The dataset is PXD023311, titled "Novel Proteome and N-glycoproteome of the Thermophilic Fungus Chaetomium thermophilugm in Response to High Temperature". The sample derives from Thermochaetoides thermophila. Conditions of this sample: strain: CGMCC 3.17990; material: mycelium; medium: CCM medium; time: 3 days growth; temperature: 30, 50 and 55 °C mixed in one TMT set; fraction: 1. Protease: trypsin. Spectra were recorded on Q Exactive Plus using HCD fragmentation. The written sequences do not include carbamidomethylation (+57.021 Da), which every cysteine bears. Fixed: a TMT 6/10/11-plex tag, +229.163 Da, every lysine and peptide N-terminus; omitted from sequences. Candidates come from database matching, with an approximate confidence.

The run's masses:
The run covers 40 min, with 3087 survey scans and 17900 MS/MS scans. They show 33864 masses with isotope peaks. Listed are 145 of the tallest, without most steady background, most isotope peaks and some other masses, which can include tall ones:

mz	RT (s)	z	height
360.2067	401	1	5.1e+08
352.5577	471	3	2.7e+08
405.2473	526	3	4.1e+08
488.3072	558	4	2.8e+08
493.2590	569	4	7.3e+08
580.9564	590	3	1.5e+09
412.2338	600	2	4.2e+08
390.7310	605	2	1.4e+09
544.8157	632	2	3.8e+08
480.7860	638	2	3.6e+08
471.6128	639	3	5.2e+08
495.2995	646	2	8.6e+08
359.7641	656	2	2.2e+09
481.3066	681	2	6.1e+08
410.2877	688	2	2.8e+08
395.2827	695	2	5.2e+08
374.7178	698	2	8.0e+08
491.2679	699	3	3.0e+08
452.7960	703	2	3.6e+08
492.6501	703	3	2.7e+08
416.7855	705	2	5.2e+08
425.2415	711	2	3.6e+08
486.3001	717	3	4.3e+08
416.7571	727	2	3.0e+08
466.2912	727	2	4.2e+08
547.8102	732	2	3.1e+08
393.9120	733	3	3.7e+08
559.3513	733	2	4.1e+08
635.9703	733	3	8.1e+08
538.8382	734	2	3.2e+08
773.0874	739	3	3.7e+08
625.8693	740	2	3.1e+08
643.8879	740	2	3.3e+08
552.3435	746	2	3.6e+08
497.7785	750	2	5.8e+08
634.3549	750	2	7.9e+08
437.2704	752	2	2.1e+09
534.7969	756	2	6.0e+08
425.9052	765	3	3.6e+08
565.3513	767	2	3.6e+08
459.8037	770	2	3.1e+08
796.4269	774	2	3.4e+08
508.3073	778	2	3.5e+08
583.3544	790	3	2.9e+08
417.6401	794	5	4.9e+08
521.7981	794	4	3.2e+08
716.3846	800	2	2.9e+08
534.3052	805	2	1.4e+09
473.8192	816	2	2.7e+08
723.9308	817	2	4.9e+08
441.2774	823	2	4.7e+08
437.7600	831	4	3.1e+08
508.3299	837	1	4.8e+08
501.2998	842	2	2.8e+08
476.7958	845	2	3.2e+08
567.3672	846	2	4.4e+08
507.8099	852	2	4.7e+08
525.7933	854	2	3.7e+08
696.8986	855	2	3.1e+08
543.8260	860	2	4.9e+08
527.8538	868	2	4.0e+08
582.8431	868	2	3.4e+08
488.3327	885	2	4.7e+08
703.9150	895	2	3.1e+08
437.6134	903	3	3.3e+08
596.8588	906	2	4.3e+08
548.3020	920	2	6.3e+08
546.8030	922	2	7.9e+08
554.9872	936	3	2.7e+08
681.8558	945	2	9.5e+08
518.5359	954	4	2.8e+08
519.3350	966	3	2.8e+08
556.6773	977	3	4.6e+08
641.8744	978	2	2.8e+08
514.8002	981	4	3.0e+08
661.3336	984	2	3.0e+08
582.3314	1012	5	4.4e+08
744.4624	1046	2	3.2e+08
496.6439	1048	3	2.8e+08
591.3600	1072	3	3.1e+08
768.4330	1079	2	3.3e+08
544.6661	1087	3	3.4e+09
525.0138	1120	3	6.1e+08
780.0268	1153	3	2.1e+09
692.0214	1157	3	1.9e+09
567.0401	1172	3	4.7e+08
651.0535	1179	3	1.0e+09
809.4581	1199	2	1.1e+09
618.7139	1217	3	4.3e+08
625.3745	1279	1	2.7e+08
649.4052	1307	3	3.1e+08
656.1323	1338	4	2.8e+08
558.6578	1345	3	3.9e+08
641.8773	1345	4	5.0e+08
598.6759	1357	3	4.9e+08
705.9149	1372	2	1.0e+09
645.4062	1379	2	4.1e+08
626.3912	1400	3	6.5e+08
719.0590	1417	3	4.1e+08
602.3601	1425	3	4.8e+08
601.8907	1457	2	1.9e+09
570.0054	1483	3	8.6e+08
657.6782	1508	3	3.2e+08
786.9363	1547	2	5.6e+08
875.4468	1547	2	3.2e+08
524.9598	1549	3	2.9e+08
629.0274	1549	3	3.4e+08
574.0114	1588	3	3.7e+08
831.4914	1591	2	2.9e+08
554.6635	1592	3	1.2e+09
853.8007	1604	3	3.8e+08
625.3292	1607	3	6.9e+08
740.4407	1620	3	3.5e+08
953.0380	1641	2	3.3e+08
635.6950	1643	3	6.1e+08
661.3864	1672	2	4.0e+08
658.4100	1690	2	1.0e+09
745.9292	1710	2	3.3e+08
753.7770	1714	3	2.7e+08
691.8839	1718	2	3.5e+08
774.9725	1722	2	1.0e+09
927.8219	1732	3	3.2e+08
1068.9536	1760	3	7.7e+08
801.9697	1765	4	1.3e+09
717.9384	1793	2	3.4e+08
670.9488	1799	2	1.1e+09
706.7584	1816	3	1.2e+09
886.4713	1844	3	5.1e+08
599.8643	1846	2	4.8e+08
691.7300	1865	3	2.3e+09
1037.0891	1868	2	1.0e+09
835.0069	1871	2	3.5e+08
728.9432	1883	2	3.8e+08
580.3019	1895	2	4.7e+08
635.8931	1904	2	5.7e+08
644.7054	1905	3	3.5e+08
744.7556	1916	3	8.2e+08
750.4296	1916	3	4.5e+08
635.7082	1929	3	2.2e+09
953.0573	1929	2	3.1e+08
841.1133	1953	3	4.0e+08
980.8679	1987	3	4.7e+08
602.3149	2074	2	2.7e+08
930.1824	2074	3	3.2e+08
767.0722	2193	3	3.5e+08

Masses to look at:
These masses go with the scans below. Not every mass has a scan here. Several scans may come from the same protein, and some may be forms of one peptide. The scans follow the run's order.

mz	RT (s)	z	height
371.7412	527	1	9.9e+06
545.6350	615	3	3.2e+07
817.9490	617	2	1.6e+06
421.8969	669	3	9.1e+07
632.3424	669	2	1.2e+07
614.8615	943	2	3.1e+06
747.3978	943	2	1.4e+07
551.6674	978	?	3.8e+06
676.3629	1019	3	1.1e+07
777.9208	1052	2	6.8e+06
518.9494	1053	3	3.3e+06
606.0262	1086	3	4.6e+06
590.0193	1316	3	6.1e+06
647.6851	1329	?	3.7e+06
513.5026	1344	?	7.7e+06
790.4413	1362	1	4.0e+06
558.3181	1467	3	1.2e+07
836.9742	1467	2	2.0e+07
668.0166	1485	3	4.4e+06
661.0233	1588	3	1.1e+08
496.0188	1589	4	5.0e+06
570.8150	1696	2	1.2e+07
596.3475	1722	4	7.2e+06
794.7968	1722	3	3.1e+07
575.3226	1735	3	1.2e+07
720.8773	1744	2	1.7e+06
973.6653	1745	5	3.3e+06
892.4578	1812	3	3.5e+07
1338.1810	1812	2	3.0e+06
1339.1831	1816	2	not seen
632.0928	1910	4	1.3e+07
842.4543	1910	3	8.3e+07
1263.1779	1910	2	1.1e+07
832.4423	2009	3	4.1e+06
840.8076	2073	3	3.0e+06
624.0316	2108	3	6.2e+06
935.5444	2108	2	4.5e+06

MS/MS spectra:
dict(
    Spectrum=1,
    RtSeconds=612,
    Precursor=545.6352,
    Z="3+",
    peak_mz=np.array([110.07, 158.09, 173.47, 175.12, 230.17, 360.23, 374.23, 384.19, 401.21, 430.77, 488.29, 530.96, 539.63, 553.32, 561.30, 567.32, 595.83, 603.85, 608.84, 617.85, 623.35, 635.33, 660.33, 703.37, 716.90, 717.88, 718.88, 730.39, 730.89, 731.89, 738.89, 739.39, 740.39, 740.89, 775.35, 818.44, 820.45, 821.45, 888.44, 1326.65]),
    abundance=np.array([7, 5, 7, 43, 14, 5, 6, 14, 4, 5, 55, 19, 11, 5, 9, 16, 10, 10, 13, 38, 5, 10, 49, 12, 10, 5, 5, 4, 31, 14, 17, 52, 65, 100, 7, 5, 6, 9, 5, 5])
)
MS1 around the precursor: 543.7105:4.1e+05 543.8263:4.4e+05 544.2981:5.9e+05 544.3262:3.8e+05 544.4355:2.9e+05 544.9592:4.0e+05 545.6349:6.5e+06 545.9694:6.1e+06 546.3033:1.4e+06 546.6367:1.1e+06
ID: CKLDGTTPER
Certainty: 99%
From: methionine--tRNA ligase (CTHT_0026690, G0S6M0, Chaetomium thermophilum)
Annotated peaks:
175.12,y1
401.21,y3
660.33,y6
775.35,y7
888.44,y8
623.35,y9++
374.23,b2++
430.77,b3++
488.29,b4++
567.32,b6++
617.85,b7++
730.89,b9++
158.09,y1-NH3
384.19,y3-NH3
608.84,b7-H2O++
539.63,precursor-H2O+++
230.17,tag ion

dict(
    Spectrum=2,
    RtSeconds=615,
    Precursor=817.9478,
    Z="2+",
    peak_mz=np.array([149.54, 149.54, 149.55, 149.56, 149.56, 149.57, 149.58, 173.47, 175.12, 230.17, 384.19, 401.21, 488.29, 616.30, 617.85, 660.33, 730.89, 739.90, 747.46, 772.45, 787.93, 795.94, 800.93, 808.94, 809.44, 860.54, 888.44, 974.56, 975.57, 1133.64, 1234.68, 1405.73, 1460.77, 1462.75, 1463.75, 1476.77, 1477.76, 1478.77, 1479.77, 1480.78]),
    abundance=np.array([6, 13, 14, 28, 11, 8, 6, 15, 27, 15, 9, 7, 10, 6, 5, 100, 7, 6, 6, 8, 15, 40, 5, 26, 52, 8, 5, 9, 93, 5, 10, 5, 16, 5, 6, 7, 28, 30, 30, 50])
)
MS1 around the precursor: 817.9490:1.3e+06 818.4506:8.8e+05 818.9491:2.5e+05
Same neutral mass as scan 1, in a different charge state and at about the same time. Shared peaks include that scan's b7++, b9++, y1, y3, y6 and y8.
ID: CKLDGTTPER
Certainty: 99%
From: methionine--tRNA ligase (CTHT_0026690, G0S6M0, Chaetomium thermophilum)
Annotated peaks:
175.12,y1
401.21,y3
660.33,y6
888.44,y8
747.46,b2
860.54,b3
975.57,b4
1133.64,b6
1234.68,b7
617.85,b7++
1460.77,b9
730.89,b9++
384.19,y3-NH3
808.94,precursor-H2O++
809.44,precursor-NH3++
230.17,tag ion

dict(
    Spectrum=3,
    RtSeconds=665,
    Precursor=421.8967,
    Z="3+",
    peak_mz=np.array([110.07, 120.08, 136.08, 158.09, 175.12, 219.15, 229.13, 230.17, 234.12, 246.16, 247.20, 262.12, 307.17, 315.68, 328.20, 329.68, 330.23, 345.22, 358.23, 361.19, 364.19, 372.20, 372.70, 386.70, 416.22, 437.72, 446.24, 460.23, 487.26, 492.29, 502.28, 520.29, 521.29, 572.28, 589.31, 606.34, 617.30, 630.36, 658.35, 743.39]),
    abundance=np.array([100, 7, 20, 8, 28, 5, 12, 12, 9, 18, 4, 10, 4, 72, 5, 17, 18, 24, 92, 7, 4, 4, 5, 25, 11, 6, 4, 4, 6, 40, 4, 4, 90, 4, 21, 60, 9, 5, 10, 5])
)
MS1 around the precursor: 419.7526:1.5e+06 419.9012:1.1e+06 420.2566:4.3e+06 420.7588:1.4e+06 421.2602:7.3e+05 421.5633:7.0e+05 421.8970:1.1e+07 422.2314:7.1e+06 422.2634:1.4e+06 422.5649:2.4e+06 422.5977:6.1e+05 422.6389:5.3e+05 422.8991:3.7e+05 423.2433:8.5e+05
ID: QYHNFVAR
Certainty: 99%
From: Putative glycolipid transporter protein (CTHT_0030870, G0S465, Chaetomium thermophilum)
Annotated peaks:
175.12,y1
246.16,y2
345.22,y3
492.29,y4
606.34,y5
743.39,y6
372.20,y6++
358.23,b1
521.29,b2
658.35,b3
329.68,b3++
386.70,b4++
460.23,b5++
158.09,y1-NH3
229.13,y2-NH3
328.20,y3-NH3
589.31,y5-NH3
330.23,a1
630.36,a3
416.22,precursor-NH3+++
234.12,int NF-CO
262.12,int NF
361.19,int NFV
110.07,Imm-H
120.08,Imm-F
136.08,Imm-Y
230.17,tag ion

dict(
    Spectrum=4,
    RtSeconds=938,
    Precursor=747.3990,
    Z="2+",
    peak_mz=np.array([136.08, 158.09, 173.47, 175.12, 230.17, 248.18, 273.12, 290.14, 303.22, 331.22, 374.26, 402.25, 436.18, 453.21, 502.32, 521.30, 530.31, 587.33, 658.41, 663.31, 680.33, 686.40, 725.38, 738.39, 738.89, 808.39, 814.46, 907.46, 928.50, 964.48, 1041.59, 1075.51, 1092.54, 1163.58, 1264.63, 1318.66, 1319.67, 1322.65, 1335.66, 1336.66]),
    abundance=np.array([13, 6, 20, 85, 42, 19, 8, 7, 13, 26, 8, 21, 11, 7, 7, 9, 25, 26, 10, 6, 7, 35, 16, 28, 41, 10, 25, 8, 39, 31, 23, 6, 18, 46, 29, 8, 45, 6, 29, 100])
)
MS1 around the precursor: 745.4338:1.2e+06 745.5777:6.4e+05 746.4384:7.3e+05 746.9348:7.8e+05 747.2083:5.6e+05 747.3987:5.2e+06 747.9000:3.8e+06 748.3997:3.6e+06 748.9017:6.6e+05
ID: TAQGVQNLYDR
Certainty: 99%
From: Methylenetetrahydrofolate reductase-like protein (CTHT_0033700, G0S5U9, Chaetomium thermophilum)
Annotated peaks:
175.12,y1
290.14,y2
453.21,y3
680.33,y5
808.39,y6
907.46,y7
964.48,y8
1092.54,y9
1163.58,y10
331.22,b1
402.25,b2
530.31,b3
587.33,b4
686.40,b5
814.46,b6
928.50,b7
1041.59,b8
1319.67,b10
158.09,y1-NH3
273.12,y2-NH3
436.18,y3-NH3
663.31,y5-NH3
1075.51,y9-NH3
303.22,a1
374.26,a2
502.32,a3
658.41,a5
738.39,precursor-H2O++
738.89,precursor-NH3++
136.08,Imm-Y
230.17,tag ion

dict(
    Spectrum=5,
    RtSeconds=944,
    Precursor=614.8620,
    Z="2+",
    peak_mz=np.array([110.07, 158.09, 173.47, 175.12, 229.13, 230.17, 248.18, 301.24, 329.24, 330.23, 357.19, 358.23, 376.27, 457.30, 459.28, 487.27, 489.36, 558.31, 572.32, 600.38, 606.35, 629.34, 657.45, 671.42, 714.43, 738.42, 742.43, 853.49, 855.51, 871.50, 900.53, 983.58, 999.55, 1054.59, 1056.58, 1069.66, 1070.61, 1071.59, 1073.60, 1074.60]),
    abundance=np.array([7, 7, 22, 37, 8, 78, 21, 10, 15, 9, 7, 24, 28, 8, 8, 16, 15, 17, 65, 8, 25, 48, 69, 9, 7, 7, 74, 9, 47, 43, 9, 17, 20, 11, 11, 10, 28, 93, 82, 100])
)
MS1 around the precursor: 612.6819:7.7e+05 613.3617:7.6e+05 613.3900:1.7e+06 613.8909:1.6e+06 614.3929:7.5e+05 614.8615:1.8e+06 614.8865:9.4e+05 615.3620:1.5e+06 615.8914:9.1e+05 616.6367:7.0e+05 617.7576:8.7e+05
ID: QEAAILQAR
Certainty: 99%
From: Spt20-like SEP domain-containing protein (CTHT_0007190, G0RYM2, Chaetomium thermophilum)
Annotated peaks:
175.12,y1
600.38,y5
671.42,y6
871.50,y8
358.23,b1
487.27,b2
558.31,b3
629.34,b4
742.43,b5
855.51,b6
983.58,b7
158.09,y1-NH3
229.13,y2-NH3
357.19,y3-NH3
853.49,y8-H2O
330.23,a1
459.28,a2
714.43,a5
606.35,precursor-NH3++
230.17,tag ion

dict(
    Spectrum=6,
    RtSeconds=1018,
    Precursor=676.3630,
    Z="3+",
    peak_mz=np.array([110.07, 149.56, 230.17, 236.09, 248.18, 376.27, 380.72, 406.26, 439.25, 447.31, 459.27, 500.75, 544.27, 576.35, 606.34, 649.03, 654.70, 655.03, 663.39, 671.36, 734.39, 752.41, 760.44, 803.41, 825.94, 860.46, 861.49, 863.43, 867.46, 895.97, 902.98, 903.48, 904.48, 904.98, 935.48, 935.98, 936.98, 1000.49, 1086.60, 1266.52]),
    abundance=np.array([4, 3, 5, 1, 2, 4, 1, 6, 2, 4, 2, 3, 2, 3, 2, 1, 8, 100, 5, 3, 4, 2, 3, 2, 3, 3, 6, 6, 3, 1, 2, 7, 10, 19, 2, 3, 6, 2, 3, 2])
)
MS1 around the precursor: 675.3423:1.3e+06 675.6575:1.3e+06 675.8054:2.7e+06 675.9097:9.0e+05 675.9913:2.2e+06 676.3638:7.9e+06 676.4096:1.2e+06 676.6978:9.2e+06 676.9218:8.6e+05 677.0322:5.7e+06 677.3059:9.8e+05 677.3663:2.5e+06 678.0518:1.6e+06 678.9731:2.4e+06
ID: M(+15.99)FGFGRPQPTSAEK
Certainty: 85%
From: Mitochondrial import inner membrane translocase subunit (CTHT_0073580, G0SHW2, Chaetomium thermophilum)
Annotated peaks:
376.27,y1
576.35,y3
663.39,y4
861.49,y6
1086.60,y8
752.41,y12++
825.94,y13++
655.03,precursor-CH4SO+++
230.17,tag ion

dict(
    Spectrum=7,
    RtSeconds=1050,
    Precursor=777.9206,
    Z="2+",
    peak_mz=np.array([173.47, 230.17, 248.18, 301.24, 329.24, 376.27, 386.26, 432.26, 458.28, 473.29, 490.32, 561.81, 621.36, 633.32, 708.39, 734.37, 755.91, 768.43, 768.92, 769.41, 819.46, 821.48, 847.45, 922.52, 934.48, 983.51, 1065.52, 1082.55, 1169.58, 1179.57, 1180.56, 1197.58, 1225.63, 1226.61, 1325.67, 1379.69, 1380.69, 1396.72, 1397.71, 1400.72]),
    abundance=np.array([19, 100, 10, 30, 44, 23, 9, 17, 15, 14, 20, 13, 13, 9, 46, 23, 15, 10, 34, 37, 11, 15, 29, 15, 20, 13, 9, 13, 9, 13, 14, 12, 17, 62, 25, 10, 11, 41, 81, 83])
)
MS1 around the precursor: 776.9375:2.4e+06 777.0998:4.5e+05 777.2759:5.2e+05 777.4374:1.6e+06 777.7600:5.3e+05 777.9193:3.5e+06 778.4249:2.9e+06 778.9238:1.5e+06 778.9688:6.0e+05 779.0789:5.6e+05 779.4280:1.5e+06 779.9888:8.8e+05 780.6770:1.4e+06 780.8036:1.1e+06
ID: VGSCTISMNK
Certainty: 99%
From: Exosome complex component RRP45 (CTHT_0027490, G0S755, Chaetomium thermophilum)
Annotated peaks:
376.27,y1
490.32,y2
621.36,y3
708.39,y4
821.48,y5
922.52,y6
1082.55,y7
1169.58,y8
1226.61,y9
329.24,b1
386.26,b2
473.29,b3
633.32,b4
734.37,b5
847.45,b6
934.48,b7
1065.52,b8
1179.57,b9
301.24,a1
819.46,a6
768.92,precursor-H2O++
769.41,precursor-NH3++
230.17,tag ion

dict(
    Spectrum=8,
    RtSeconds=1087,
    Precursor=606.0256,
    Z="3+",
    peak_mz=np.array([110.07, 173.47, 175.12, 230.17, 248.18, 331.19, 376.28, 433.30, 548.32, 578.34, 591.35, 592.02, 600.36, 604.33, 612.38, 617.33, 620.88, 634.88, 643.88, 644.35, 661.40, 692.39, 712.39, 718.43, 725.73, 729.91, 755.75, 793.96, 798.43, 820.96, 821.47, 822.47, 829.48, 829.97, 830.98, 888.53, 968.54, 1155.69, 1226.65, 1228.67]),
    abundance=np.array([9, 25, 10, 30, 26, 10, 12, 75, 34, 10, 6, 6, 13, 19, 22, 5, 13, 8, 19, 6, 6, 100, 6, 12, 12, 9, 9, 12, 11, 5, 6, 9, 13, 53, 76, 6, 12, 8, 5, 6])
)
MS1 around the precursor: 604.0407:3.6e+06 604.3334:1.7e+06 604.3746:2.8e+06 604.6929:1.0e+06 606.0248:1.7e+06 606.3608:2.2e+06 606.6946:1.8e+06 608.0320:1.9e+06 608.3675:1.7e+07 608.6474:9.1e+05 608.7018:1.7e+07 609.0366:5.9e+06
ID: SSTRPGLGLGLN(+0.98)GK
Certainty: 99%
From: Exocyst complex component Sec8 (CTHT_0061930, G0SE01, Chaetomium thermophilum)
Annotated peaks:
376.28,y1
433.30,y2
548.32,y3
718.43,y5
888.53,y7
331.19,b4++
578.34,b10++
634.88,b11++
692.39,b12++
644.35,b4-NH3
798.43,b6-NH3
968.54,b8-NH3
712.39,b13-NH3++
230.17,tag ion

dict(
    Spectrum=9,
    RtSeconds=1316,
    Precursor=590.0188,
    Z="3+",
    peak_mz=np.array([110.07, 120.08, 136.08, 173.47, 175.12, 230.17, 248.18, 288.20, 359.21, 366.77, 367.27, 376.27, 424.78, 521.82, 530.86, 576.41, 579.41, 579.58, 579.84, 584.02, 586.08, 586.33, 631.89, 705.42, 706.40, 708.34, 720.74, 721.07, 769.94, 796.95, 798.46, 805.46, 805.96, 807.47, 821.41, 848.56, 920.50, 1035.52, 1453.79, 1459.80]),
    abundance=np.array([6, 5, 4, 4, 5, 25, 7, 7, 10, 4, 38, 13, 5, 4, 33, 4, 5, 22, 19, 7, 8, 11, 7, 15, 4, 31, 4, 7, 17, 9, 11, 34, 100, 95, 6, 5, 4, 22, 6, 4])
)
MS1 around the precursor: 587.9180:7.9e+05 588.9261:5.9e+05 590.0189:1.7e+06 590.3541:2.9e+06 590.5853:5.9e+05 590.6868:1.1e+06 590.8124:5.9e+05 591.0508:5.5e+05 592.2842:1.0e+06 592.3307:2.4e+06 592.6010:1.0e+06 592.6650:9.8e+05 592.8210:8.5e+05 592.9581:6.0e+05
ID: EFSDLVDKK
Certainty: 99%
From: Exosome complex component RRP45 (CTHT_0027490, G0S755, Chaetomium thermophilum)
Annotated peaks:
376.27,y1
367.27,y2++
848.56,y3
424.78,y3++
530.86,y5++
631.89,y7++
705.42,y8++
359.21,b1
708.34,b4
920.50,b6
1035.52,b7
584.02,precursor-H2O+++
120.08,Imm-F
230.17,tag ion

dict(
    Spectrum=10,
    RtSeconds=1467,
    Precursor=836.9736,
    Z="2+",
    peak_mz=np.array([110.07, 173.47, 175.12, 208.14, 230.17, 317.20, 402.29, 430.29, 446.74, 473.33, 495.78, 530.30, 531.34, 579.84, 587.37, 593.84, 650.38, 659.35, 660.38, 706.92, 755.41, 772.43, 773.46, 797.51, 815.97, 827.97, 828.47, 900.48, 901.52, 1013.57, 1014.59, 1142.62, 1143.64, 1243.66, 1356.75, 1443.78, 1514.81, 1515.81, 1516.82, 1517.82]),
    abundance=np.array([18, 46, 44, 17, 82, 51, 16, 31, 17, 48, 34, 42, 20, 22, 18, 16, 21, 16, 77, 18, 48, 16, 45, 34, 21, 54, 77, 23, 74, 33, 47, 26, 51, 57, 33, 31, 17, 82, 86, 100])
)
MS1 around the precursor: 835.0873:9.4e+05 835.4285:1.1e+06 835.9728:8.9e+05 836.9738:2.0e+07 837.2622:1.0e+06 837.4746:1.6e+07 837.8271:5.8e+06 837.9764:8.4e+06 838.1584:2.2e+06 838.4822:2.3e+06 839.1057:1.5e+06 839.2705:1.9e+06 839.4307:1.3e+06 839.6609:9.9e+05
ID: SLTELQIEQNLR
Certainty: 99%
From: Ubiquitin carboxyl-terminal hydrolase (CTHT_0047410, G0S9W4, Chaetomium thermophilum)
Annotated peaks:
175.12,y1
530.30,y4
659.35,y5
772.43,y6
900.48,y7
1013.57,y8
1142.62,y9
1243.66,y10
1356.75,y11
317.20,b1
430.29,b2
531.34,b3
660.38,b4
773.46,b5
901.52,b6
1014.59,b7
1143.64,b8
755.41,y6-NH3
402.29,a2
827.97,precursor-H2O++
828.47,precursor-NH3++
230.17,tag ion

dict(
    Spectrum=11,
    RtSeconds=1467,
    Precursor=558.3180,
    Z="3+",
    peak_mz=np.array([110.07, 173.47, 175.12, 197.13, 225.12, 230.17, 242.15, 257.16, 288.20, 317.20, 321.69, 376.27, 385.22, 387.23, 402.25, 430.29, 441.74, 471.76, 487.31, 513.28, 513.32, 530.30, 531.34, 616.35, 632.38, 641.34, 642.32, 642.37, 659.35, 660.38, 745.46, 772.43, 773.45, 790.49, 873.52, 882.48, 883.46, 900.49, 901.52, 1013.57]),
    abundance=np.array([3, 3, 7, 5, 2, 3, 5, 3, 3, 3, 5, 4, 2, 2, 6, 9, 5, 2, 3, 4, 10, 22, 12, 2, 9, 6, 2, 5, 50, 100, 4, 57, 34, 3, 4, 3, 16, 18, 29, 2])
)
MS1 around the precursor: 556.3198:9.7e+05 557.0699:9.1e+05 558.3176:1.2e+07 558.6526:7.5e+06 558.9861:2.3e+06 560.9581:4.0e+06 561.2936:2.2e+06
The same neutral mass as scan 10, at another charge and at about the same time. The peaks in common include that scan's b5, b6, y1, y4, y5, y6, y7 and y8.
ID: SLTELQIEQNLR
Certainty: 99%
From: Ubiquitin carboxyl-terminal hydrolase (CTHT_0047410, G0S9W4, Chaetomium thermophilum)
Annotated peaks:
175.12,y1
288.20,y2
402.25,y3
530.30,y4
659.35,y5
772.43,y6
900.49,y7
1013.57,y8
317.20,b1
430.29,b2
531.34,b3
660.38,b4
773.45,b5
901.52,b6
385.22,y3-NH3
513.28,y4-NH3
641.34,y5-H2O
642.32,y5-NH3
882.48,y7-H2O
883.46,y7-NH3
441.74,y7-H2O++
513.32,b3-H2O
632.38,a4
745.46,a5
873.52,a6
242.15,int LQ
230.17,tag ion

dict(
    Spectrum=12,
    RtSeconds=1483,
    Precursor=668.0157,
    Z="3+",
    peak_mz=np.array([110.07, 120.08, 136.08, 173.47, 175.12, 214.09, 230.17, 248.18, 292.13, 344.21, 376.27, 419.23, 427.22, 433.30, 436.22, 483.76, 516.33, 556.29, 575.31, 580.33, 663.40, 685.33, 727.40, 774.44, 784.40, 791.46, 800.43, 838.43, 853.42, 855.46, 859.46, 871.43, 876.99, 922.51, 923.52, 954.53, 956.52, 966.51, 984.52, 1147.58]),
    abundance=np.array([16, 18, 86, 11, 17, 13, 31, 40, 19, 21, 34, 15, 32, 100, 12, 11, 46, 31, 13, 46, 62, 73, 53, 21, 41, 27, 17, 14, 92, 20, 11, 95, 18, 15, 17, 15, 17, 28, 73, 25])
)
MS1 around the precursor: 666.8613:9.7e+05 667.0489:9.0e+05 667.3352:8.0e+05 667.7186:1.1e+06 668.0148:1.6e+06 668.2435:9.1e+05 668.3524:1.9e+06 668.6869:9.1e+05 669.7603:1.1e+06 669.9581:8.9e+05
ID: NPDEVSLYQFM(+15.99)GK
Certainty: 99%
From: methionine--tRNA ligase (CTHT_0026690, G0S6M0, Chaetomium thermophilum)
Annotated peaks:
376.27,y1
433.30,y2
580.33,y3
727.40,y4
855.46,y5
344.21,b1
556.29,b3
685.33,b4
784.40,b5
871.43,b6
984.52,b7
1147.58,b8
516.33,y3-CH4SO
663.40,y4-CH4SO
791.46,y5-CH4SO
838.43,y5-NH3
954.53,y6-CH4SO
853.42,b6-H2O
966.51,b7-H2O
956.52,a7
292.13,int YQ
120.08,Imm-F
136.08,Imm-Y
230.17,tag ion

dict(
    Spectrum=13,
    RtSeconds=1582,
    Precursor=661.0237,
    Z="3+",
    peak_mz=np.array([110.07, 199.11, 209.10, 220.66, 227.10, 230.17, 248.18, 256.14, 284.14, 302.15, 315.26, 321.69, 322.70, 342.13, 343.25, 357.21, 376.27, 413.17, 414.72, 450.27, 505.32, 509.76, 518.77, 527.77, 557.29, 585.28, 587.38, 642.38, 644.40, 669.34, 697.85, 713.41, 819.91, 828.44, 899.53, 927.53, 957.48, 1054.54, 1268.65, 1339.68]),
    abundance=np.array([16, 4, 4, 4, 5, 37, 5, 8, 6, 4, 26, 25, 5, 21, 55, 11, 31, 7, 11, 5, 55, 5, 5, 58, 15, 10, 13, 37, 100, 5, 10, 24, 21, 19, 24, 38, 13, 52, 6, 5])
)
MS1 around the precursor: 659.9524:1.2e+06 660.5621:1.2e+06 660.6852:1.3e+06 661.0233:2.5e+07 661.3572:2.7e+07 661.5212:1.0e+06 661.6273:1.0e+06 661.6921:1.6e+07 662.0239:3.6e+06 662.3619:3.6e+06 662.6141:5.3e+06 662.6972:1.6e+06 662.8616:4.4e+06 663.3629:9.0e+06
ID: IPFGPWPEDAHEK
Certainty: 99%
From: Methyltransferase-like protein (CTHT_0072220, G0SFV0, Chaetomium thermophilum)
Annotated peaks:
376.27,y1
505.32,y2
642.38,y3
321.69,y3++
713.41,y4
357.21,y4++
828.44,y5
414.72,y5++
957.48,y6
1054.54,y7
527.77,y7++
669.34,y9++
697.85,y10++
819.91,y12++
343.25,b1
587.38,b3
644.40,b4
927.53,b6
1268.65,b9
1339.68,b10
518.77,y7-H2O++
315.26,a1
899.53,a6
199.11,int PE-CO
209.10,int AH
227.10,int PE
256.14,int PW-CO
284.14,int PW
302.15,int PFG
342.13,int PED
413.17,int PEDA
585.28,int PFGPW
110.07,Imm-H
230.17,tag ion

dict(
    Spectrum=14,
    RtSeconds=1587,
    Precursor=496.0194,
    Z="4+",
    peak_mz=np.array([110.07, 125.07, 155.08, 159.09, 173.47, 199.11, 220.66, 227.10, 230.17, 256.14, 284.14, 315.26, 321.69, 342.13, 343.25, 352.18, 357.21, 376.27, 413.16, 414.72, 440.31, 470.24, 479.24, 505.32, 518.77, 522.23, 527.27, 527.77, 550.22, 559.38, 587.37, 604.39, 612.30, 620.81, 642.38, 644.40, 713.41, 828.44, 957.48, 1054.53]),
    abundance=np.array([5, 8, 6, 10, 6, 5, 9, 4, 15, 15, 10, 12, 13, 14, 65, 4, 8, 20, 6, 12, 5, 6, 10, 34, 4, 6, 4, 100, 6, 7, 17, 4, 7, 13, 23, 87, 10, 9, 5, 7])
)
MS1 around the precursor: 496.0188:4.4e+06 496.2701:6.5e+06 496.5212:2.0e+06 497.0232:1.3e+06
The same neutral mass as scan 13, at another charge and at about the same time. Recurring here: that scan's y3++, y4, y4++, y5, y5++, y6, y7 and y7++.
ID: IPFGPWPEDAHEK
Certainty: 99%
From: Methyltransferase-like protein (CTHT_0072220, G0SFV0, Chaetomium thermophilum)
Annotated peaks:
376.27,y1
505.32,y2
642.38,y3
321.69,y3++
713.41,y4
357.21,y4++
828.44,y5
414.72,y5++
957.48,y6
479.24,y6++
1054.53,y7
527.77,y7++
352.18,y7+++
620.81,y8++
343.25,b1
440.31,b2
587.37,b3
644.40,b4
470.24,y6-H2O++
518.77,y7-H2O++
612.30,y8-NH3++
315.26,a1
559.38,a3
155.08,int GP
199.11,int PE-CO
227.10,int PE
256.14,int PW-CO
284.14,int PW
342.13,int PED
413.16,int PEDA
550.22,int PEDAH
110.07,Imm-H
159.09,Imm-W
230.17,tag ion

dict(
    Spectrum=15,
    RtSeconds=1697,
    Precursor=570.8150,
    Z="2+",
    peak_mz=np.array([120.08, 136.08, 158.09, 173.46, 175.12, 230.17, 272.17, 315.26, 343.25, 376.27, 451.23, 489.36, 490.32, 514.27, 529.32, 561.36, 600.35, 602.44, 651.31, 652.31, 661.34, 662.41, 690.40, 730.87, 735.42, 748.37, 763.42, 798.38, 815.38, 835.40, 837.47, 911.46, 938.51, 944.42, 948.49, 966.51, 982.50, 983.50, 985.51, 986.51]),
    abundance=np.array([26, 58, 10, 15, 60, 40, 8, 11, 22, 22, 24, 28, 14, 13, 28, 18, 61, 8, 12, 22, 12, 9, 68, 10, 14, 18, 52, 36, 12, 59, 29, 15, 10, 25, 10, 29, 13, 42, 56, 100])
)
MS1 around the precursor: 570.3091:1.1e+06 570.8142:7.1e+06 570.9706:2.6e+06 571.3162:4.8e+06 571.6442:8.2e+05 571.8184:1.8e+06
ID: LFAEFER
Certainty: 99%
From: GTP:AMP phosphotransferase, mitochondrial (ADK2, G0SHV0, Chaetomium thermophilum)
Annotated peaks:
175.12,y1
451.23,y3
651.31,y5
798.38,y6
343.25,b1
490.32,b2
561.36,b3
690.40,b4
837.47,b5
966.51,b6
158.09,y1-NH3
315.26,a1
662.41,a4
938.51,a6
120.08,Imm-F
230.17,tag ion

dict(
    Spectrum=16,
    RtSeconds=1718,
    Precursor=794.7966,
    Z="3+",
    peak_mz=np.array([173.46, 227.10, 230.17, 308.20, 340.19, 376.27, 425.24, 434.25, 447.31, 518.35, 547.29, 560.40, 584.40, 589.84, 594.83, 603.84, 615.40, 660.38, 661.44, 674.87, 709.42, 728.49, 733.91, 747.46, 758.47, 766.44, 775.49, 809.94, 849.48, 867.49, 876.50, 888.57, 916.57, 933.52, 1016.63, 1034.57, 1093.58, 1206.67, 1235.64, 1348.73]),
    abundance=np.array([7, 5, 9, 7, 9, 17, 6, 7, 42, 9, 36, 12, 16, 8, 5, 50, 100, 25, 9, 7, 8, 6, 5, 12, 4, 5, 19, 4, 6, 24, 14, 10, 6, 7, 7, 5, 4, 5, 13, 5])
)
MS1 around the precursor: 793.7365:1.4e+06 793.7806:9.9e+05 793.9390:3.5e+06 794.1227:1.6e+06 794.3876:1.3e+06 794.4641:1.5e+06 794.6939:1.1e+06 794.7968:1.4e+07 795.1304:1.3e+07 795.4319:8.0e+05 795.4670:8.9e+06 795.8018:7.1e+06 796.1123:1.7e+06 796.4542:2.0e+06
ID: AGHTIGTPELLFSTIPAAK
Certainty: 99%
From: methionine--tRNA ligase (CTHT_0026690, G0S6M0, Chaetomium thermophilum)
Annotated peaks:
376.27,y1
447.31,y2
518.35,y3
615.40,y4
308.20,y4++
728.49,y5
916.57,y7
709.42,b5
766.44,b6
867.49,b7
434.25,b7++
1093.58,b9
547.29,b9++
1206.67,b10
603.84,b10++
660.38,b11++
733.91,b12++
849.48,b7-H2O
425.24,b7-H2O++
594.83,b10-H2O++
227.10,int PE
340.19,int PEL
230.17,tag ion

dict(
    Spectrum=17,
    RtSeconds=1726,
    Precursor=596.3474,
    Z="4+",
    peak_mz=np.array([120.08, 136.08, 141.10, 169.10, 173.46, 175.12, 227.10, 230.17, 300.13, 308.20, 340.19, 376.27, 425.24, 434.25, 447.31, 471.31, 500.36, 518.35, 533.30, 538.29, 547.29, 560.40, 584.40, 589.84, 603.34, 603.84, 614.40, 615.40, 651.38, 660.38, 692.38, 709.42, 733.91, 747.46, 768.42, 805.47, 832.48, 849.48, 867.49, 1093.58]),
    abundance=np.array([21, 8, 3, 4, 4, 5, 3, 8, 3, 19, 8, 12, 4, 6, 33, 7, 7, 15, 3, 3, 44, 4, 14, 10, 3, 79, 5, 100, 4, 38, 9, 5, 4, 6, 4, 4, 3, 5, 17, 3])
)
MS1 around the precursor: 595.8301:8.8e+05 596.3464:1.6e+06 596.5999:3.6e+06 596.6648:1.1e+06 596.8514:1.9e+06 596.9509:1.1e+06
Same neutral mass as scan 16, in a different charge state and at about the same time. Recurring here: that scan's b10++, b11++, b12++, y1, y2, y3, y4 and y4++.
ID: AGHTIGTPELLFSTIPAAK
Certainty: 99%
From: methionine--tRNA ligase (CTHT_0026690, G0S6M0, Chaetomium thermophilum)
Annotated peaks:
376.27,y1
447.31,y2
518.35,y3
615.40,y4
308.20,y4++
709.42,b5
867.49,b7
434.25,b7++
1093.58,b9
547.29,b9++
603.84,b10++
660.38,b11++
733.91,b12++
849.48,b7-H2O
425.24,b7-H2O++
538.29,b9-H2O++
651.38,b11-H2O++
768.42,b13-H2O++
141.10,int PA-CO
169.10,int PA
227.10,int PE
340.19,int PEL
120.08,Imm-F
230.17,tag ion

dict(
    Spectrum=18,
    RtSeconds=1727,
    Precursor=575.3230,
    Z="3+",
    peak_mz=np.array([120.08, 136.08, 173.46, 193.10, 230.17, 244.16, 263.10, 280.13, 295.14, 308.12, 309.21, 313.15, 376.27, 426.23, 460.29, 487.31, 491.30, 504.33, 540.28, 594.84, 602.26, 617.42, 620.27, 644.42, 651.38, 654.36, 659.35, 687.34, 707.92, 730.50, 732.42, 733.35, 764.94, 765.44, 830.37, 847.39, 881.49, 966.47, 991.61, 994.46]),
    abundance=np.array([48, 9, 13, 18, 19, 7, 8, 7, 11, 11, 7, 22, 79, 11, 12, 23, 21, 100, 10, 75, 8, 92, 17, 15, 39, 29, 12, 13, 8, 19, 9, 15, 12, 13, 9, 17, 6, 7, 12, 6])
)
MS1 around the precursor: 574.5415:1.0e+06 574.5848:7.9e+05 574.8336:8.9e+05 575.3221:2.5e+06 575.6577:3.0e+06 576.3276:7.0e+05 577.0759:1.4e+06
ID: TLSLPVTFETAASR isolated at M+2
Certainty: 45%
From: Uncharacterized protein (CTHT_0002670, G0RZE4, Chaetomium thermophilum), if the peptide is right
Annotated peaks:
644.42,b4
120.08,Imm-F
230.17,tag ion

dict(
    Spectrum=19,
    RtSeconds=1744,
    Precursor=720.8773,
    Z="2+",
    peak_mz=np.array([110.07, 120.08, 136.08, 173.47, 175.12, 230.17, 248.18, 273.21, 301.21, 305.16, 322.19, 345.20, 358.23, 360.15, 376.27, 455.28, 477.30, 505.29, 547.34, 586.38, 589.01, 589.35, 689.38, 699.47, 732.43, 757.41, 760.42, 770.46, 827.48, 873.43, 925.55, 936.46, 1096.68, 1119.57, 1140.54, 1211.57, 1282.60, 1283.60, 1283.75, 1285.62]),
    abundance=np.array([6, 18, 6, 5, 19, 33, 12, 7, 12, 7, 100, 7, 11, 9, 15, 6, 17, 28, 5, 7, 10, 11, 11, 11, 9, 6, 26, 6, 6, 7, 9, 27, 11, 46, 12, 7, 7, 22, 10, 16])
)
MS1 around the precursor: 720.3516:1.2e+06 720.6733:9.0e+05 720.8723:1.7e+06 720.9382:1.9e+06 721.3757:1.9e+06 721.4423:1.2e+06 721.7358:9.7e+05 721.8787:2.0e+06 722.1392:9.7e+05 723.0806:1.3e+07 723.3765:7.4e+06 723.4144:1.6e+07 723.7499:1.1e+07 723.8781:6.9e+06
ID: AGFPSAPFDFR
Certainty: 99%
From: sphinganine-1-phosphate aldolase (CTHT_0007890, G0RZW7, Chaetomium thermophilum)
Annotated peaks:
175.12,y1
322.19,y2
936.46,y8
1140.54,y10
301.21,b1
358.23,b2
505.29,b3
689.38,b5
760.42,b6
1119.57,b9
305.16,y2-NH3
273.21,a1
477.30,a3
732.43,a6
360.15,int PFD
120.08,Imm-F
230.17,tag ion

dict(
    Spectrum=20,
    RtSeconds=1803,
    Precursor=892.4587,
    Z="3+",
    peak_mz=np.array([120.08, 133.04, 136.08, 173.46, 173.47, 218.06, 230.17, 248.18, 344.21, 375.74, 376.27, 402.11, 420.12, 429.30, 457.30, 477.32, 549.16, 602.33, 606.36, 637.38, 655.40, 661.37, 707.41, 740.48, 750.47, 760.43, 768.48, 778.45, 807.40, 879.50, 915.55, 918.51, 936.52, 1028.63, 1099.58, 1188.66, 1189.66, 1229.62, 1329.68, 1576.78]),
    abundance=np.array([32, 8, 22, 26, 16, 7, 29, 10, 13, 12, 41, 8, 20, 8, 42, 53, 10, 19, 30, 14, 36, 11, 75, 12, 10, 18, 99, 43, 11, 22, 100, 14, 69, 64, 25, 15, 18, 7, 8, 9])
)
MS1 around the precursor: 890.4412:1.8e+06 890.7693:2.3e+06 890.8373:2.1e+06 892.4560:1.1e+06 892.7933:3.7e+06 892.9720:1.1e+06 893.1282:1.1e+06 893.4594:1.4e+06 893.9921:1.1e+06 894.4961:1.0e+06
ID: NLPTIFICGSDEYGTATETK
Certainty: 99%
From: methionine--tRNA ligase (CTHT_0026690, G0S6M0, Chaetomium thermophilum)
Annotated peaks:
376.27,y1
477.32,y2
606.36,y3
707.41,y4
778.45,y5
879.50,y6
936.52,y7
1099.58,y8
344.21,b1
457.30,b2
655.40,b4
768.48,b5
915.55,b6
1028.63,b7
1188.66,b8
1576.78,b12
760.43,y5-H2O
918.51,y7-H2O
637.38,b4-H2O
750.47,b5-H2O
429.30,a2
740.48,a5
218.06,int CG
420.12,int CGSD
120.08,Imm-F
133.04,Imm-C(cam)
136.08,Imm-Y
230.17,tag ion
1189.66,b8 isotope

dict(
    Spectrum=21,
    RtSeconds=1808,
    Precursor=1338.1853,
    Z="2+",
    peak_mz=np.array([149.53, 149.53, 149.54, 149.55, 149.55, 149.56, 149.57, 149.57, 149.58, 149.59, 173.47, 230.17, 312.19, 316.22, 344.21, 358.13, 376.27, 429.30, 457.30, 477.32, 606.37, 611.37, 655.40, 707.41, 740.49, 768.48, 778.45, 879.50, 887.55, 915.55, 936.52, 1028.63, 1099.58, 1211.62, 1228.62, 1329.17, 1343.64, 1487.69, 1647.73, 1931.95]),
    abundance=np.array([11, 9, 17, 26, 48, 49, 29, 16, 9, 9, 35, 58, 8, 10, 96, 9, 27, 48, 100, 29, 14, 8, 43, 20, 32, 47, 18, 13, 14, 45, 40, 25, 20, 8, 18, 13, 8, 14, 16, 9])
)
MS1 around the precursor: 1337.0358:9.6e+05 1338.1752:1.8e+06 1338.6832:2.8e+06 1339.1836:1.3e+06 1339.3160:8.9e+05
The same neutral mass as scan 20, in a different charge state and at about the same time. The peaks in common include that scan's y1, y2, y3, y4, y5, y6, y7 and y8.
ID: NLPTIFICGSDEYGTATETK
Certainty: 99%
From: methionine--tRNA ligase (CTHT_0026690, G0S6M0, Chaetomium thermophilum)
Annotated peaks:
376.27,y1
477.32,y2
606.37,y3
707.41,y4
778.45,y5
879.50,y6
936.52,y7
1099.58,y8
1228.62,y9
1343.64,y10
1487.69,y12
1647.73,y13
344.21,b1
457.30,b2
655.40,b4
768.48,b5
915.55,b6
1028.63,b7
316.22,a1
429.30,a2
740.49,a5
887.55,a6
1329.17,precursor-H2O++
312.19,int LPT
230.17,tag ion

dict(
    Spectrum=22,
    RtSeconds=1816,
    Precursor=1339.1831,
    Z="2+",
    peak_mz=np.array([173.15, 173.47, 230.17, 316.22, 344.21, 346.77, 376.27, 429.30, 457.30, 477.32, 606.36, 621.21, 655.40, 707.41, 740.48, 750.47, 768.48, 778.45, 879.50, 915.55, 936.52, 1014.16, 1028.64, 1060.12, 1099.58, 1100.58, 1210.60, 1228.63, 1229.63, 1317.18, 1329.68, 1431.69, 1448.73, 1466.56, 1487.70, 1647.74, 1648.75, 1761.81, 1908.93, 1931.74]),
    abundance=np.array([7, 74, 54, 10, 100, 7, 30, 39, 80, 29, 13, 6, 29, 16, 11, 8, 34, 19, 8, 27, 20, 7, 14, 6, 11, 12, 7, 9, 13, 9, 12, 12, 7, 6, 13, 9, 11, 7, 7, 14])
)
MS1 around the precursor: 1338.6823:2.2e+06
ID: NLPTIFICGSDEYGTATETK isolated at M+2
Certainty: 99%
From: methionine--tRNA ligase (CTHT_0026690, G0S6M0, Chaetomium thermophilum)
Annotated peaks:
376.27,y1
477.32,y2
606.36,y3
707.41,y4
778.45,y5
879.50,y6
936.52,y7
1099.58,y8
1228.63,y9
1487.70,y12
1647.74,y13
344.21,b1
457.30,b2
655.40,b4
768.48,b5
915.55,b6
1028.64,b7
1210.60,y9-H2O
750.47,b5-H2O
316.22,a1
429.30,a2
740.48,a5
1329.68,precursor-NH3++
230.17,tag ion
1100.58,y8 isotope
1229.63,y9 isotope
1648.75,y13 isotope

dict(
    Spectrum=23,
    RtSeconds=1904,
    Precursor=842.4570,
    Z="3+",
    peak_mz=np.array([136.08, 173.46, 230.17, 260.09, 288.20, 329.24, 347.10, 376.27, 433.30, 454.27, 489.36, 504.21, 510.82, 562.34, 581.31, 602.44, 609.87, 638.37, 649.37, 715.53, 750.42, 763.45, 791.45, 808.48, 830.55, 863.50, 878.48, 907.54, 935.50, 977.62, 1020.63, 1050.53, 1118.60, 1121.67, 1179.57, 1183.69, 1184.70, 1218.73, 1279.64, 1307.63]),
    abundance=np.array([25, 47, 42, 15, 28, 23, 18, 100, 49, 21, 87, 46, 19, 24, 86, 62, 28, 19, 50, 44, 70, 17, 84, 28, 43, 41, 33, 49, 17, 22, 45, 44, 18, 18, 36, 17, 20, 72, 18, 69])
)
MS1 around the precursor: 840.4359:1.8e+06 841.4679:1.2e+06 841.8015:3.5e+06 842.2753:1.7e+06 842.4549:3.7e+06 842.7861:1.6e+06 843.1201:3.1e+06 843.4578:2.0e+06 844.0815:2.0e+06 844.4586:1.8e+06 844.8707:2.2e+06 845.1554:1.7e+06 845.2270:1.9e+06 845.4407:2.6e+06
ID: SYTPISGDEQPGSFDLLIK
Certainty: 99%
From: NADH-cytochrome b5 reductase (CTHT_0022690, G0S4G1, Chaetomium thermophilum)
Annotated peaks:
376.27,y1
489.36,y2
602.44,y3
715.53,y4
830.55,y5
977.62,y6
1121.67,y8
1218.73,y9
609.87,y9++
581.31,b3
791.45,b5
878.48,b6
935.50,b7
1050.53,b8
1179.57,b9
1307.63,b10
763.45,a5
1279.64,a10
260.09,int SGD
504.21,int PGSFD
136.08,Imm-Y
230.17,tag ion

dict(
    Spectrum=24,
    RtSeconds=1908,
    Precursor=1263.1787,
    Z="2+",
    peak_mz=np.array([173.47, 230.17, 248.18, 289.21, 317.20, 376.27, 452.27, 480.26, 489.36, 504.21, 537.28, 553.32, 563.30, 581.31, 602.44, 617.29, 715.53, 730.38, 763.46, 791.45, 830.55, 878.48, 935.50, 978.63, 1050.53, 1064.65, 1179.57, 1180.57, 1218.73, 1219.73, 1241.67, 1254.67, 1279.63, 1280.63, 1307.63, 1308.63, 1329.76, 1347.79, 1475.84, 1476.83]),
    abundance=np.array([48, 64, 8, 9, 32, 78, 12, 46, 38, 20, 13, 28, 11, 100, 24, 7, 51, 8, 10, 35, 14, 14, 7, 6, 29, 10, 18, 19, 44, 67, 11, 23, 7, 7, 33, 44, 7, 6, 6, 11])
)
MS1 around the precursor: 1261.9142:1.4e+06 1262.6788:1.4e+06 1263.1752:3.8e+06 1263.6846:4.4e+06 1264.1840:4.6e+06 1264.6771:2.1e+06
Same neutral mass as scan 23, at another charge and at about the same time. Recurring here: that scan's b9, b10, y1, y2, y3, y4, y5 and y9.
ID: SYTPISGDEQPGSFDLLIK
Certainty: 99%
From: NADH-cytochrome b5 reductase (CTHT_0022690, G0S4G1, Chaetomium thermophilum)
Annotated peaks:
376.27,y1
489.36,y2
602.44,y3
715.53,y4
830.55,y5
1064.65,y7
1218.73,y9
1475.84,y11
317.20,b1
480.26,b2
581.31,b3
791.45,b5
878.48,b6
935.50,b7
1050.53,b8
1179.57,b9
1307.63,b10
1329.76,y10-NH3
563.30,b3-H2O
289.21,a1
452.27,a2
553.32,a3
763.46,a5
1279.63,a10
1254.67,precursor-NH3++
504.21,int PGSFD
617.29,int PGSFDL
230.17,tag ion
1180.57,b9 isotope
1280.63,a10 isotope
1308.63,b10 isotope
1476.83,y11 isotope

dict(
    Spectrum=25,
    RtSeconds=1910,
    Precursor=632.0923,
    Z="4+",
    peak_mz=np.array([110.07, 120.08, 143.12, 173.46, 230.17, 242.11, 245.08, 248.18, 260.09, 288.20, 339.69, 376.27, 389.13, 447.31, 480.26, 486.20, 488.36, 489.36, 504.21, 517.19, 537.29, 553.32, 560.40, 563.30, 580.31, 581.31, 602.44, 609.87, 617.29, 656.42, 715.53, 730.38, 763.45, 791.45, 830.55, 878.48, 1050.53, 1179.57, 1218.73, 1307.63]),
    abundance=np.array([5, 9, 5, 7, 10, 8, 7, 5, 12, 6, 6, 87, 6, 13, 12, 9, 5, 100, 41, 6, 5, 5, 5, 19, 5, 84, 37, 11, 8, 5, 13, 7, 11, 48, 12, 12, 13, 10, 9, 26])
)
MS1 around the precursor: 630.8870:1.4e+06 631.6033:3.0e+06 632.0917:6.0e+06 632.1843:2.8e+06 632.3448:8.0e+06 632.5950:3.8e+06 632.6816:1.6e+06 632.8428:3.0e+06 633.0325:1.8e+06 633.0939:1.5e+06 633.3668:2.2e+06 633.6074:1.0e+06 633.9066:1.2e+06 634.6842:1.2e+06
Same neutral mass as scan 24, in a different charge state and at about the same time. Recurring here: that scan's b9, b10, y1, y2, y3, y4, y5 and y9.
ID: SYTPISGDEQPGSFDLLIK
Certainty: 99%
From: NADH-cytochrome b5 reductase (CTHT_0022690, G0S4G1, Chaetomium thermophilum)
Annotated peaks:
376.27,y1
489.36,y2
602.44,y3
715.53,y4
830.55,y5
1218.73,y9
609.87,y9++
480.26,b2
581.31,b3
791.45,b5
878.48,b6
1050.53,b8
1179.57,b9
1307.63,b10
563.30,b3-H2O
553.32,a3
763.45,a5
242.11,int PGS
245.08,int DE
260.09,int SGD
389.13,int SGDE
504.21,int PGSFD
617.29,int PGSFDL
120.08,Imm-F
230.17,tag ion

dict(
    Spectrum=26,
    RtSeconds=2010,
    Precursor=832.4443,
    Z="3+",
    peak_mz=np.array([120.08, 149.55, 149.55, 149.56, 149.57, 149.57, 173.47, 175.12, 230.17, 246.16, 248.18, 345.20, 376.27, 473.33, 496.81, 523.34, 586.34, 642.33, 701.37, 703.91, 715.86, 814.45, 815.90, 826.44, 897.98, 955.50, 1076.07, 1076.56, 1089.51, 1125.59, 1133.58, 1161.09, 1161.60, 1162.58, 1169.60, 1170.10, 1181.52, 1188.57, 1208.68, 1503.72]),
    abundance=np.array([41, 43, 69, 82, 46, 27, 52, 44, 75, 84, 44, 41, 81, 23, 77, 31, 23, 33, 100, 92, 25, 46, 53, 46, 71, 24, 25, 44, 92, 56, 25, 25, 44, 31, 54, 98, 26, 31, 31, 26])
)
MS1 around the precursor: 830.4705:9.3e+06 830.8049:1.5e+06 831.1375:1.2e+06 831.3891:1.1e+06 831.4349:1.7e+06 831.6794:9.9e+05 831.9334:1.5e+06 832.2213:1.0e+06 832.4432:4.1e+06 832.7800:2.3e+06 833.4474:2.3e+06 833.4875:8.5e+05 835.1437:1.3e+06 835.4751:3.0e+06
ID: DLQDLCDVVTDKFIEAR
Certainty: 99%
From: DNA-directed RNA polymerase-like protein (CTHT_0023150, G0S4Q4, Chaetomium thermophilum)
Annotated peaks:
175.12,y1
246.16,y2
496.81,y6++
1208.68,y8
703.91,y10++
897.98,y13++
955.50,y14++
1076.07,y16++
345.20,b1
586.34,b3
701.37,b4
814.45,b5
1089.51,b7
1188.57,b8
1503.72,b11
1125.59,b15++
826.44,precursor-H2O+++
120.08,Imm-F
230.17,tag ion
1076.56,y16++ isotope

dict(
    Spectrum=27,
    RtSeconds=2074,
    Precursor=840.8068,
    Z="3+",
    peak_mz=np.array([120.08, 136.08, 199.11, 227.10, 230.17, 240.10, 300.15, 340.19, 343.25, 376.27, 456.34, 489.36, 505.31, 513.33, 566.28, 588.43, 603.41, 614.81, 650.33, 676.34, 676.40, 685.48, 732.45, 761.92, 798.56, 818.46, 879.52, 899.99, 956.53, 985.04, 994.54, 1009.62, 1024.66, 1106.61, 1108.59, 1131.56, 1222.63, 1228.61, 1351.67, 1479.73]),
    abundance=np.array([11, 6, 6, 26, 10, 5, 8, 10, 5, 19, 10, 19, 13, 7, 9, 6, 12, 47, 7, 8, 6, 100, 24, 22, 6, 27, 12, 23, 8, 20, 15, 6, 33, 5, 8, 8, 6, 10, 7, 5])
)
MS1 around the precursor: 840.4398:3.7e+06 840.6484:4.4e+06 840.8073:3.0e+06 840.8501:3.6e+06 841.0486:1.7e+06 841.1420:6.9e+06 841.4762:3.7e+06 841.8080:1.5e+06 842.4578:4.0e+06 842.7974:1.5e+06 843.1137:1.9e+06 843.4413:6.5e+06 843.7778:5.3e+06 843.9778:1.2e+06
ID: not identified

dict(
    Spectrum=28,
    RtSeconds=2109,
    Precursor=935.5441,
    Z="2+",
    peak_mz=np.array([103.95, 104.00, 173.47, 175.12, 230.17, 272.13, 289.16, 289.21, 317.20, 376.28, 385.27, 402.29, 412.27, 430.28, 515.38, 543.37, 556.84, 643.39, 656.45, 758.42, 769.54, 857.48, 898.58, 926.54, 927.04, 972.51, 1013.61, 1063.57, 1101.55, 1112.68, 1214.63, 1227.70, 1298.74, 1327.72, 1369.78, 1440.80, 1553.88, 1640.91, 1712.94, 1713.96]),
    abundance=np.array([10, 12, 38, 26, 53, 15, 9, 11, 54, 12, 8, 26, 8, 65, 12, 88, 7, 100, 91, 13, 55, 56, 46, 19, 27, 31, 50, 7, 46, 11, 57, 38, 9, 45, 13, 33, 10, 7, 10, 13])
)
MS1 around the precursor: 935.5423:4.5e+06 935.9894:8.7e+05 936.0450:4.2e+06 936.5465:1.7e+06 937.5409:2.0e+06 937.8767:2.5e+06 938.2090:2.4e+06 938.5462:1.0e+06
ID: SILLLEDVDAALVNR
Certainty: 99%
From: Putative mitochondrial chaperone protein (CTHT_0056430, G0SC96, Chaetomium thermophilum)
Annotated peaks:
175.12,y1
289.16,y2
643.39,y6
758.42,y7
857.48,y8
972.51,y9
1101.55,y10
1214.63,y11
1327.72,y12
1440.80,y13
1553.88,y14
317.20,b1
430.28,b2
543.37,b3
656.45,b4
769.54,b5
898.58,b6
1013.61,b7
1112.68,b8
1227.70,b9
1298.74,b10
1369.78,b11
272.13,y2-NH3
412.27,b2-H2O
289.21,a1
402.29,a2
515.38,a3
926.54,precursor-H2O++
927.04,precursor-NH3++
230.17,tag ion

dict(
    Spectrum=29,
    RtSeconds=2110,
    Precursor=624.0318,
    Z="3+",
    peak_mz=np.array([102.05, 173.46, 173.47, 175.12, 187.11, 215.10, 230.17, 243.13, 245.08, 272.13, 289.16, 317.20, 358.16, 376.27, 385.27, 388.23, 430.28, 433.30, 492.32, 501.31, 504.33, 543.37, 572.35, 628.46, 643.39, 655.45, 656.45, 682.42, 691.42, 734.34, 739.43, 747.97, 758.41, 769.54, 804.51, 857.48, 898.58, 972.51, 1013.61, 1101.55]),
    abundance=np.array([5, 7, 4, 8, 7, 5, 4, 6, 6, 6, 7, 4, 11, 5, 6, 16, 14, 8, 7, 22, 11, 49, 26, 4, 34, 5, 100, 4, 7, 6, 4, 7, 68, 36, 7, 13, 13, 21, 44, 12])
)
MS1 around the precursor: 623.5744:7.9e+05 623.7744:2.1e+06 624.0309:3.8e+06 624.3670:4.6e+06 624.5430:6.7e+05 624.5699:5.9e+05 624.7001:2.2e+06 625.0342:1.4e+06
The same neutral mass as scan 28, in a different charge state and at about the same time. The peaks in common include scan 28's b7, y1, y2, y6, y7, y8, y9 and y10.
ID: SILLLEDVDAALVNR
Certainty: 99%
From: Putative mitochondrial chaperone protein (CTHT_0056430, G0SC96, Chaetomium thermophilum)
Annotated peaks:
175.12,y1
289.16,y2
388.23,y3
501.31,y4
572.35,y5
643.39,y6
758.41,y7
857.48,y8
972.51,y9
1101.55,y10
317.20,b1
430.28,b2
543.37,b3
656.45,b4
769.54,b5
898.58,b6
1013.61,b7
272.13,y2-NH3
628.46,a4
187.11,int DV-CO
215.10,int DV
243.13,int LE
245.08,int ED
358.16,int LED
102.05,Imm-E
230.17,tag ion

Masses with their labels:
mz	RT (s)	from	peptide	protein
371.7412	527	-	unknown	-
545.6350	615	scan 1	CKLDGTTPER	methionine--tRNA ligase (G0S6M0)
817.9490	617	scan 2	CKLDGTTPER	methionine--tRNA ligase (G0S6M0)
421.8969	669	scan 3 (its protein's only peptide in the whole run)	QYHNFVAR	Putative glycolipid transporter protein (G0S465) (rests on one peptide)
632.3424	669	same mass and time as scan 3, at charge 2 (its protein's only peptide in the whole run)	QYHNFVAR	Putative glycolipid transporter protein (G0S465) (rests on one peptide)
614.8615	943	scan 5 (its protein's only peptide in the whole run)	QEAAILQAR	Spt20-like SEP domain-containing protein (G0RYM2) (rests on one peptide)
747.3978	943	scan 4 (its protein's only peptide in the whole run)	TAQGVQNLYDR	Methylenetetrahydrofolate reductase-like protein (G0S5U9) (rests on one peptide)
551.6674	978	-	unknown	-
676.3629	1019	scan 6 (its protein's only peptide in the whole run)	M(+15.99)FGFGRPQPTSAEK	Mitochondrial import inner membrane translocase subunit (G0SHW2) (rests on one peptide)
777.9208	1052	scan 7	VGSCTISMNK	Exosome complex component RRP45 (G0S755)
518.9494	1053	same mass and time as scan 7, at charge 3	VGSCTISMNK	Exosome complex component RRP45 (G0S755)
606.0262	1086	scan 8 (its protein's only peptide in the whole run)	SSTRPGLGLGLN(+0.98)GK	Exocyst complex component Sec8 (G0SE01) (rests on one peptide)
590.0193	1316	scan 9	EFSDLVDKK	Exosome complex component RRP45 (G0S755)
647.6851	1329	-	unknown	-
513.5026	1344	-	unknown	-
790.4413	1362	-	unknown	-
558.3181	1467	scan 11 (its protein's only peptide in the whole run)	SLTELQIEQNLR	Ubiquitin carboxyl-terminal hydrolase (G0S9W4) (rests on one peptide)
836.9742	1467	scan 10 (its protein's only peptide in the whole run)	SLTELQIEQNLR	Ubiquitin carboxyl-terminal hydrolase (G0S9W4) (rests on one peptide)
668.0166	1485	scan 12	NPDEVSLYQFM(+15.99)GK	methionine--tRNA ligase (G0S6M0)
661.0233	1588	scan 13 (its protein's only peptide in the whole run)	IPFGPWPEDAHEK	Methyltransferase-like protein (G0SFV0) (rests on one peptide)
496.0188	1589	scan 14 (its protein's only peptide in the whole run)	IPFGPWPEDAHEK	Methyltransferase-like protein (G0SFV0) (rests on one peptide)
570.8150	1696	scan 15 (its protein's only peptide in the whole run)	LFAEFER	ADK2 (rests on one peptide)
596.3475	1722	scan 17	AGHTIGTPELLFSTIPAAK	methionine--tRNA ligase (G0S6M0)
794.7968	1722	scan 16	AGHTIGTPELLFSTIPAAK	methionine--tRNA ligase (G0S6M0)
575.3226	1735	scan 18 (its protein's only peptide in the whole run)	TLSLPVTFETAASR isolated at M+2 (only a guess)	Uncharacterized protein (G0RZE4), if the peptide is right (rests on one peptide)
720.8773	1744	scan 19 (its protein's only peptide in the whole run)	AGFPSAPFDFR	sphinganine-1-phosphate aldolase (G0RZW7) (rests on one peptide)
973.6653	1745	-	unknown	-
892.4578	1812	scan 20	NLPTIFICGSDEYGTATETK	methionine--tRNA ligase (G0S6M0)
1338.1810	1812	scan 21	NLPTIFICGSDEYGTATETK	methionine--tRNA ligase (G0S6M0)
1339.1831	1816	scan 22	NLPTIFICGSDEYGTATETK isolated at M+2	methionine--tRNA ligase (G0S6M0)
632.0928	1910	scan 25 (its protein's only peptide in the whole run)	SYTPISGDEQPGSFDLLIK	NADH-cytochrome b5 reductase (G0S4G1) (rests on one peptide)
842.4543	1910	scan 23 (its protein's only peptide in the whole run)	SYTPISGDEQPGSFDLLIK	NADH-cytochrome b5 reductase (G0S4G1) (rests on one peptide)
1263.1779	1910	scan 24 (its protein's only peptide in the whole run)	SYTPISGDEQPGSFDLLIK	NADH-cytochrome b5 reductase (G0S4G1) (rests on one peptide)
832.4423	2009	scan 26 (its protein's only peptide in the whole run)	DLQDLCDVVTDKFIEAR	DNA-directed RNA polymerase-like protein (G0S4Q4) (rests on one peptide)
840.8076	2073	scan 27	unknown	-
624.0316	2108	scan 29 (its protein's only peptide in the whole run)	SILLLEDVDAALVNR	Putative mitochondrial chaperone protein (G0SC96) (rests on one peptide)
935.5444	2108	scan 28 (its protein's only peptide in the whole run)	SILLLEDVDAALVNR	Putative mitochondrial chaperone protein (G0SC96) (rests on one peptide)

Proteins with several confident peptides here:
- Scans 1, 2, 12, 16, 17, 20, 21 and 22: 4 peptides of methionine--tRNA ligase (CTHT_0026690, G0S6M0, Chaetomium thermophilum). These scans cover residues 53-72, 202-211, 321-333 and 573-591 of its 676 residues.
- Scans 7 and 9: 2 peptides of Exosome complex component RRP45 (CTHT_0027490, G0S755, Chaetomium thermophilum). These scans cover residues 220-229 and 262-270 of its 293 residues.